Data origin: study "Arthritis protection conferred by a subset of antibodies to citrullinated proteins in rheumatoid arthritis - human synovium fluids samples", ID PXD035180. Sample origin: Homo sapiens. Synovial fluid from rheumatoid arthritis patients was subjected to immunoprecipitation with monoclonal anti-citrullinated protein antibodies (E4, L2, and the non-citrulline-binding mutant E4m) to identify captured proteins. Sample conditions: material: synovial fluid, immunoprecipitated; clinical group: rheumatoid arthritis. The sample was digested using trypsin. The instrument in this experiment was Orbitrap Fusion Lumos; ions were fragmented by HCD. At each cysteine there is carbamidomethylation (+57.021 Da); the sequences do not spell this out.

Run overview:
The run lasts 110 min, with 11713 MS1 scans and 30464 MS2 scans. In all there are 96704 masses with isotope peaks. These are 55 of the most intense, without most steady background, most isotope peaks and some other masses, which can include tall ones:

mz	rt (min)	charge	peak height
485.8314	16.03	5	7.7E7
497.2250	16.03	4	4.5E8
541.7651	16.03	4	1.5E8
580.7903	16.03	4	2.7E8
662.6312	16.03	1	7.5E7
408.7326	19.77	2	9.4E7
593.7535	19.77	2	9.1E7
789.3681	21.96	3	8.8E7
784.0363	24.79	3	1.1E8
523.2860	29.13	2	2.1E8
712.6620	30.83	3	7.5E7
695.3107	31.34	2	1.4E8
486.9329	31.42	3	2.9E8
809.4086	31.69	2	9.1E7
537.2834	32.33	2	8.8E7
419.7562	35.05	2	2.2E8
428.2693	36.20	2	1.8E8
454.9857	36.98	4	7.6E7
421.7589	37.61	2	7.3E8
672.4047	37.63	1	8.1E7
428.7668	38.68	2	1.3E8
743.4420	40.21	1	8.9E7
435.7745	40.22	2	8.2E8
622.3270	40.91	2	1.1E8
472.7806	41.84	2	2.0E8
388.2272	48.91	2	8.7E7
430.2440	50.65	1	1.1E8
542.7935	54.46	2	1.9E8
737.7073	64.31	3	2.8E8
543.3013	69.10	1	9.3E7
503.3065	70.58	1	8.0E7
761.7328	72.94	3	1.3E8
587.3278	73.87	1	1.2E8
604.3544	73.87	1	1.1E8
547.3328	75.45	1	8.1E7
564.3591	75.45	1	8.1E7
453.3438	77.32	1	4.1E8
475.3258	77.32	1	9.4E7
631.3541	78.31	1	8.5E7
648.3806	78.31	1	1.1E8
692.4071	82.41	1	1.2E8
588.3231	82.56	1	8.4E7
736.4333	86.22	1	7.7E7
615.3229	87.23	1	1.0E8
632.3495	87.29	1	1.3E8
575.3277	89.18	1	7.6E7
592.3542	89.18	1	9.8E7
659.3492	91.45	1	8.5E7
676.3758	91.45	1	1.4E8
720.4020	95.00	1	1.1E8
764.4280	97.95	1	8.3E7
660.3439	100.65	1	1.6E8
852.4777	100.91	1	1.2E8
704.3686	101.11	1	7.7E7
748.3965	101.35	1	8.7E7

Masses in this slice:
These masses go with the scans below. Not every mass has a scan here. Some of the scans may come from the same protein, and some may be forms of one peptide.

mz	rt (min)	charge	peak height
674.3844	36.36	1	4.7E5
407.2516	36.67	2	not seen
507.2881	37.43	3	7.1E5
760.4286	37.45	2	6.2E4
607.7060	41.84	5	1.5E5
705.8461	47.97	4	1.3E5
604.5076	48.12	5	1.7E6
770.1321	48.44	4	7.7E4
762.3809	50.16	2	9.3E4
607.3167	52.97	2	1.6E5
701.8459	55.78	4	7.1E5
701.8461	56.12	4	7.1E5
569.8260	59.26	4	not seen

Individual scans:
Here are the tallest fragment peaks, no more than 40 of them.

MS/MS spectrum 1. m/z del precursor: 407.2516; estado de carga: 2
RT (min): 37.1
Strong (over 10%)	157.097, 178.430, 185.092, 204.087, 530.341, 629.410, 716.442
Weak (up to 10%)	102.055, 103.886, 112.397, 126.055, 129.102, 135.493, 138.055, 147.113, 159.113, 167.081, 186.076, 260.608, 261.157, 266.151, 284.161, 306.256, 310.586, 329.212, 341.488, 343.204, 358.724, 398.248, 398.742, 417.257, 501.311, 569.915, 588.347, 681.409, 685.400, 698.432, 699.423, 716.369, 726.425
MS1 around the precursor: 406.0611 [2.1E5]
Putative peptide: PSVLRGGK
Confidence in the match: 0.99
Next best: none
Ion assignments: y1 147.113; y3 261.157; y4 417.257; y5 530.341; y6 629.410; y7 716.442; y7²⁺ 358.724; b2 185.092; b3 284.161; y1-H2O 129.102; y7-H2O 698.432; b2-H2O 167.081; b3-H2O 266.151; a2 157.097; prec-H2O²⁺ 398.248; prec-NH3²⁺ 398.742

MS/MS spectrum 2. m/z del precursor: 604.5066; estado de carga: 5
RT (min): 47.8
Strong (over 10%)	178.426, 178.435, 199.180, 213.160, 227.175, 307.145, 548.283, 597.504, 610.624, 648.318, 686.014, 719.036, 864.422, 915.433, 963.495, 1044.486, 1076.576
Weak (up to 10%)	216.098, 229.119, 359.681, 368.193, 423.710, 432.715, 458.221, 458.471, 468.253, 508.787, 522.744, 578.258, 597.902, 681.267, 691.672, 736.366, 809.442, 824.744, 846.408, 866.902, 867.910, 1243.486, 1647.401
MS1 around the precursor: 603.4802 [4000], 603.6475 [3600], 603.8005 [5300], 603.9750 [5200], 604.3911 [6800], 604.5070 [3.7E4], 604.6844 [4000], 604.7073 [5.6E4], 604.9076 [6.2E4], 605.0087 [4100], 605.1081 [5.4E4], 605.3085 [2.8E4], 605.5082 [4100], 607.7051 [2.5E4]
Putative peptide: GGKYAATSQVLLPSKDVMQGTDEHVVCK
Confidence in the match: 0.90
Next best: none
Ion assignments: y2 307.145; y9 1044.486; y9²⁺ 522.744; y15²⁺ 866.902; y16²⁺ 915.433; y16³⁺ 610.624; y17³⁺ 648.318; y18³⁺ 686.014; y19³⁺ 719.036; b6 548.283; b8 736.366; b9 864.422; b9²⁺ 432.715; b10 963.495; b11 1076.576; y10-NH3²⁺ 578.258; b8-H2O²⁺ 359.681; b9-H2O 846.408; b9-H2O²⁺ 423.710; internal LL-CO 199.180; internal VL 213.160; internal SQ 216.098; internal LL 227.175

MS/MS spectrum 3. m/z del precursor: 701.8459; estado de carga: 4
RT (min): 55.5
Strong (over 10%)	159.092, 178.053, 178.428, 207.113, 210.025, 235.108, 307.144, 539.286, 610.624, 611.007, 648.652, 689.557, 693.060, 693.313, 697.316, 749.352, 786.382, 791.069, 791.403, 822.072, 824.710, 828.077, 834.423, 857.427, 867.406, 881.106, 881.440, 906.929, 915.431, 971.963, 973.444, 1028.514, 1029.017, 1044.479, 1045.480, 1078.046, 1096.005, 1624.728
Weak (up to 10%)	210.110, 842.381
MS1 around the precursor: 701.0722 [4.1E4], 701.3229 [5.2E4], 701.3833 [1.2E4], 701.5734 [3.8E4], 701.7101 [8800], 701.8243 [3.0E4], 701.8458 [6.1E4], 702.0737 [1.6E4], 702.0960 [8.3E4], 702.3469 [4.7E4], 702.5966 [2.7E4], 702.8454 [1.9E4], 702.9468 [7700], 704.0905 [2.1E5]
Putative peptide: YAATS(fo)QVLLPSKDVMQGTDEHVVCK
Confidence in the match: 0.25
Next best: YAAT(fo)SQVLLPSKDVMQGTDEHVVCK - 0.15
The peaks do not settle the modification site.
Ion assignments (first sequence): y2 307.144; y9 1044.479; y16²⁺ 915.431; y16³⁺ 610.624; y18²⁺ 1028.514; y19²⁺ 1078.046; y23³⁺ 857.427; y24³⁺ 881.106; b2 235.108; b7 749.352; y12-NH3²⁺ 693.313; a2 207.113; y24³⁺ isotope 881.440; y18²⁺ isotope 1029.017

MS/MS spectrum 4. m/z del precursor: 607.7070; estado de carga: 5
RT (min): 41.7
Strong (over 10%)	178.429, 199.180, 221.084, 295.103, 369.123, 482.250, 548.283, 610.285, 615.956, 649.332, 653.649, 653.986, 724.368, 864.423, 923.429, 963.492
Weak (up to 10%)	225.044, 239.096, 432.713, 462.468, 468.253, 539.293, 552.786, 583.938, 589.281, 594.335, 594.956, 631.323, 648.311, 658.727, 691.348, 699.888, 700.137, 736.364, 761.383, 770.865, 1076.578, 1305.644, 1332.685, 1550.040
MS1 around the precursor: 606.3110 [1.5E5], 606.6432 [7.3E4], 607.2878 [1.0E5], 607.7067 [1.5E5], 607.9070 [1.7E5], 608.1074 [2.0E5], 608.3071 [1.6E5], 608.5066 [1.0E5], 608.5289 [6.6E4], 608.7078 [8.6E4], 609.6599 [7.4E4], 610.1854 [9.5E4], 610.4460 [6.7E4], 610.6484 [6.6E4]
Relative to scan 2, this peptide measures about 16.00 Da heavier. The peaks in common include scan 2's b6, b8, b9, b9²⁺, b10 and b11. Moved by the same mass, divided by the ion's charge: that scan's y16²⁺ to 923.429, y16³⁺ to 615.956, y17³⁺ to 653.649, y18³⁺ to 691.348, y19³⁺ to 724.368.
Putative peptide: GGKYAATSQVLLPSKDVM(ox)QGTDEHVVCK
Confidence in the match: 0.90
Next best: none
Ion assignments: y16²⁺ 923.429; y16³⁺ 615.956; y17³⁺ 653.649; y18³⁺ 691.348; y19³⁺ 724.368; b6 548.283; b7 649.332; b8 736.364; b9 864.423; b9²⁺ 432.713; b10 963.492; b10²⁺ 482.250; b11 1076.578; b7-H2O 631.323; y17³⁺ isotope 653.986

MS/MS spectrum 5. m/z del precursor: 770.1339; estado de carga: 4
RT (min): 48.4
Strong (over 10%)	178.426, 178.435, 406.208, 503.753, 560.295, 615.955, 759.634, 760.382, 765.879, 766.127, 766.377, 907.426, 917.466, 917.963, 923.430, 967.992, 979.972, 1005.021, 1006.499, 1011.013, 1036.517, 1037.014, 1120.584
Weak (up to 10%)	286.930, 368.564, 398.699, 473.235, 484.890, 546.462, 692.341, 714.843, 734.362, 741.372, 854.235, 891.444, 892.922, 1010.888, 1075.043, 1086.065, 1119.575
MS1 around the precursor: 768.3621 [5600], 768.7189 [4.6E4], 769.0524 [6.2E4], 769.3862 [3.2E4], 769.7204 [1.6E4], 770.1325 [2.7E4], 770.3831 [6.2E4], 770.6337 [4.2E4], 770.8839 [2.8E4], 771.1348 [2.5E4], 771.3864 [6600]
Putative peptide: no confident match

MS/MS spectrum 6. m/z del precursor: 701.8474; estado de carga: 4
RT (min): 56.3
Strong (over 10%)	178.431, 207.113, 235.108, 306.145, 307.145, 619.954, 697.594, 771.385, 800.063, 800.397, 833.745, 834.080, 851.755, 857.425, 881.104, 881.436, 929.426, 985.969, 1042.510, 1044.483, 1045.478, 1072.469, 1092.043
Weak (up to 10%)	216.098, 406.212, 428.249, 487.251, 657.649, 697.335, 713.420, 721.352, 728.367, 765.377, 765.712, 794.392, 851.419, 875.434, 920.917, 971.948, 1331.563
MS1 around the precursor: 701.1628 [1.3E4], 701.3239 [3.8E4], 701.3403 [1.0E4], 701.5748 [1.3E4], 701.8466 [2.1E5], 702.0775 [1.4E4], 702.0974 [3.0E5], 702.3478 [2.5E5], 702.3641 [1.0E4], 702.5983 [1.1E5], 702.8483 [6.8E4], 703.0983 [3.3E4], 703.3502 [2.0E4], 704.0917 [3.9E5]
Putative peptide: YAATSQVLLPSKDVMQGT(fo)DEHVVCK
Confidence in the match: 0.50
Next best: YAATSQVLLPS(fo)KDVMQGTDEHVVCK - 0.25; YAATSQVLLPSK(fo)DVMQGTDEHVVCK - 0.05
The peaks do not settle the modification site.
Ion assignments (first sequence): y2 307.145; y3 406.212; y6 771.385; y9 1072.469; y11 1331.563; y16²⁺ 929.426; y16³⁺ 619.954; y17²⁺ 985.969; y17³⁺ 657.649; y18²⁺ 1042.510; y19²⁺ 1092.043; y19³⁺ 728.367; y21³⁺ 800.063; y22³⁺ 833.745; y23³⁺ 857.425; y24³⁺ 881.104; b2 235.108; b3 306.145; b7 721.352; b22³⁺ 800.397; y16-NH3²⁺ 920.917; a2 207.113; prec-NH3⁴⁺ 697.594; internal SQ 216.098; internal SQVL 428.249; y22³⁺ isotope 834.080; y24³⁺ isotope 881.436

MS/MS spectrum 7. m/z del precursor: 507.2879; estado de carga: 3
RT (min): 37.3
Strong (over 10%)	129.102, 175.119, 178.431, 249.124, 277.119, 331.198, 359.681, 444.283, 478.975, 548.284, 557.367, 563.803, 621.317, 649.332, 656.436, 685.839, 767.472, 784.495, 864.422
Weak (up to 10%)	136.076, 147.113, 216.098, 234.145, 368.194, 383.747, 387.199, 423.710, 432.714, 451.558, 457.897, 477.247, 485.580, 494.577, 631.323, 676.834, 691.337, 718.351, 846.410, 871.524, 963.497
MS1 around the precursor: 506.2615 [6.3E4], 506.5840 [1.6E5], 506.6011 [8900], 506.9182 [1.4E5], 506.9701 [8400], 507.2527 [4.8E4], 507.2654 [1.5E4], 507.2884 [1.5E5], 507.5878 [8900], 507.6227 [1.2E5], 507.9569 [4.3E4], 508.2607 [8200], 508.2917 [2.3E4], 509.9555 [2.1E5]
Compared with scan 2, the neutral mass is about 1498.65 Da lighter. The peaks in common include scan 2's b6, b9, b9²⁺ and b10.
Putative peptide: GGKYAATSQVLLPSK
Confidence in the match: 0.99
Next best: none
Ion assignments: y1 147.113; y2 234.145; y3 331.198; y4 444.283; y5 557.367; y6 656.436; y7 784.495; y8 871.524; b5 477.247; b6 548.284; b7 649.332; b9 864.422; b9²⁺ 432.714; b10 963.497; y1-H2O 129.102; y7-NH3 767.472; y7-H2O²⁺ 383.747; b7-H2O 631.323; b8-H2O 718.351; b8-H2O²⁺ 359.681; b9-H2O 846.410; b9-H2O²⁺ 423.710; internal SQ 216.098; Y immonium 136.076

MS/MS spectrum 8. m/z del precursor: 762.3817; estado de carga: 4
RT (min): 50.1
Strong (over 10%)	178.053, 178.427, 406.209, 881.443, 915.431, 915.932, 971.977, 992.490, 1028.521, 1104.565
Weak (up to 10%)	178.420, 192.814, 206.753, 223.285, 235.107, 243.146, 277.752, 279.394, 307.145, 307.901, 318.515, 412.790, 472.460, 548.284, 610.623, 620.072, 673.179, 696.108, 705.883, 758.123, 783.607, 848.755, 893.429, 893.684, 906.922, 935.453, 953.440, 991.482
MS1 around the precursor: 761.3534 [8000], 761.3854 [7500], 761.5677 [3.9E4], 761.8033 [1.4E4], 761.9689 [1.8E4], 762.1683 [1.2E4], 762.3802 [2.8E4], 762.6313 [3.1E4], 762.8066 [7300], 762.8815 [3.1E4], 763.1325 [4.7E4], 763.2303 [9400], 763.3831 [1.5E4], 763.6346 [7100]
Putative peptide: GGKYAATS(fo)QVLLPSKDVMQGTDEHVVCK
Confidence in the match: 0.25
Next best: GGKYAAT(fo)SQVLLPSKDVMQGTDEHVVCK - 0.15
The peaks do not settle the modification site.
Ion assignments (first sequence): y2 307.145; y16²⁺ 915.431; y16³⁺ 610.623; y17²⁺ 971.977; y18²⁺ 1028.521; y25³⁺ 935.453; b3 243.146; b4 406.209; b6 548.284; b10 991.482; b11 1104.565; y16-NH3²⁺ 906.922; prec-NH3⁴⁺ 758.123; y16²⁺ isotope 915.932; b10 isotope 992.490

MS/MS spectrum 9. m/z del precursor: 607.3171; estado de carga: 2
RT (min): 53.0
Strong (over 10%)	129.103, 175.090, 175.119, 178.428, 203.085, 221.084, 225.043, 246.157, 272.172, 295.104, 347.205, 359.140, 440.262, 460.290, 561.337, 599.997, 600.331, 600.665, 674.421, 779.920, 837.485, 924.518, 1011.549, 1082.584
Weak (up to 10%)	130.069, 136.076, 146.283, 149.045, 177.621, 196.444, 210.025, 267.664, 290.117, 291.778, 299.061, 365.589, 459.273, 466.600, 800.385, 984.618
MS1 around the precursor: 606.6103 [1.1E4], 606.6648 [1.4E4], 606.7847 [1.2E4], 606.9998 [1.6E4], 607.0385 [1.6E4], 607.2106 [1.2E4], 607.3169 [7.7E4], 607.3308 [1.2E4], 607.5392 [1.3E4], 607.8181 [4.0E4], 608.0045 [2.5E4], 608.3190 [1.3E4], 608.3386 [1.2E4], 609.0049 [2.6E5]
Putative peptide: MASSYLTLTAR
Confidence in the match: 0.99
Next best: none
Ion assignments: y1 175.119; y2 246.157; y3 347.205; y4 460.290; y5 561.337; y6 674.421; y7 837.485; y8 924.518; y9 1011.549; y10 1082.584; b2 203.085; b3 290.117; b4-H2O 359.140; a2 175.090; Y immonium 136.076

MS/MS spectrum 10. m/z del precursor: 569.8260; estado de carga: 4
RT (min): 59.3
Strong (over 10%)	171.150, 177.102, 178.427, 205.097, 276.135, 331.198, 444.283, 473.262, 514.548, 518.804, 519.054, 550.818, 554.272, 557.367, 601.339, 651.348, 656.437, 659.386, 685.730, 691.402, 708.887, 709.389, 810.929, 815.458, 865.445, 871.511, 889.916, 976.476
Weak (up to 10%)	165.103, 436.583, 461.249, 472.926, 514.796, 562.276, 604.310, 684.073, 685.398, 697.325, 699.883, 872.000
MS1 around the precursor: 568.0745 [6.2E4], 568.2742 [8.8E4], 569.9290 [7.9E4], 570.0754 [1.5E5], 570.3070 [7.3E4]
Compared with scan 7, this peptide measures about 756.43 Da heavier. The peaks in common include that scan's y3, y4, y5 and y6. Moved by the same mass, divided by the ion's charge: that scan's b9²⁺ to 810.929 (b16²⁺ here).
Putative peptide: GFPSVLRGGKYAATSQVLLPSK
Confidence in the match: 0.90
Next best: none
Ion assignments: y3 331.198; y4 444.283; y5 557.367; y6 656.437; y20³⁺ 691.402; y20⁴⁺ 518.804; b2 205.097; b6 601.339; b16²⁺ 810.929; a2 177.102; y20⁴⁺ isotope 519.054

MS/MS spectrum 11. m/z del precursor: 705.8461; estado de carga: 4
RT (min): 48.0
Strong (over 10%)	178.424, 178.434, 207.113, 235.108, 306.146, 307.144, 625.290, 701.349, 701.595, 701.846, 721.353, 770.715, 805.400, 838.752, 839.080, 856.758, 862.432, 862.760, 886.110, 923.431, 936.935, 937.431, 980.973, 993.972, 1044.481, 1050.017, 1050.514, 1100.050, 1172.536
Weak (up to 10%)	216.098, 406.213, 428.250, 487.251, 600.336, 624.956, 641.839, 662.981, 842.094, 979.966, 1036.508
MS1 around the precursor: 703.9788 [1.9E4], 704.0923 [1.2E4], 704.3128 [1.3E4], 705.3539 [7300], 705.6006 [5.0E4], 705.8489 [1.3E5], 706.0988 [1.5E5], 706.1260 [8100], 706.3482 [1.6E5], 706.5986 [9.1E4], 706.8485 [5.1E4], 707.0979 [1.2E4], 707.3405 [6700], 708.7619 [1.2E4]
Putative peptide: YAATSQVLLPS(fo)KDVM(ox)QGTDEHVVCK
Confidence in the match: 0.30
Next best: YAATSQVLLPSK(fo)DVM(ox)QGTDEHVVCK - 0.05
The peaks do not settle the modification site.
Ion assignments (first sequence): y2 307.144; y3 406.213; y9 1044.481; y10 1172.536; y16²⁺ 937.431; y16³⁺ 625.290; y17²⁺ 993.972; y17³⁺ 662.981; y18²⁺ 1050.514; y19²⁺ 1100.050; y21³⁺ 805.400; y22³⁺ 839.080; y23³⁺ 862.760; b2 235.108; b3 306.146; b7 721.353; b23³⁺ 838.752; a2 207.113; prec-H2O⁴⁺ 701.349; prec-NH3⁴⁺ 701.595; internal SQ 216.098; internal SQVL 428.250; prec-NH3⁴⁺ isotope 701.846

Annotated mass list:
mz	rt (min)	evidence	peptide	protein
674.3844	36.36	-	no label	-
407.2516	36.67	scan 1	PSVLRGGK	IGHM (or a close relative)
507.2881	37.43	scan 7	GGKYAATSQVLLPSK	IGHM (or a close relative)
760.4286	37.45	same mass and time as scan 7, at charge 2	GGKYAATSQVLLPSK	IGHM (or a close relative)
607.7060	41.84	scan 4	GGKYAATSQVLLPSKDVM(ox)QGTDEHVVCK	IGHM
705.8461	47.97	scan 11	YAATSQVLLPS(fo)KDVM(ox)QGTDEHVVCK (only a guess)	IGHM, if the peptide is right
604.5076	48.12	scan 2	GGKYAATSQVLLPSKDVMQGTDEHVVCK	IGHM
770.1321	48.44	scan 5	no label	-
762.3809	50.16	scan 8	GGKYAATS(fo)QVLLPSKDVMQGTDEHVVCK (only a guess)	IGHM, if the peptide is right
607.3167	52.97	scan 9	MASSYLTLTAR	-
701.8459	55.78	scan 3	YAATS(fo)QVLLPSKDVMQGTDEHVVCK (only a guess)	IGHM, if the peptide is right
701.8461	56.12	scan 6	YAATSQVLLPSKDVMQGT(fo)DEHVVCK (site uncertain)	IGHM
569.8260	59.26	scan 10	GFPSVLRGGKYAATSQVLLPSK	IGHM (or a close relative)

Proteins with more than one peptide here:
- Scans 1, 2, 4, 6, 7 and 10: 5 peptides of Immunoglobulin heavy constant mu (IGHM, P01871). These scans cover residues 55-89 of its 474 residues. 3 of the peptides could also come from a close relative. Scans 3, 8 and 11 may belong here too.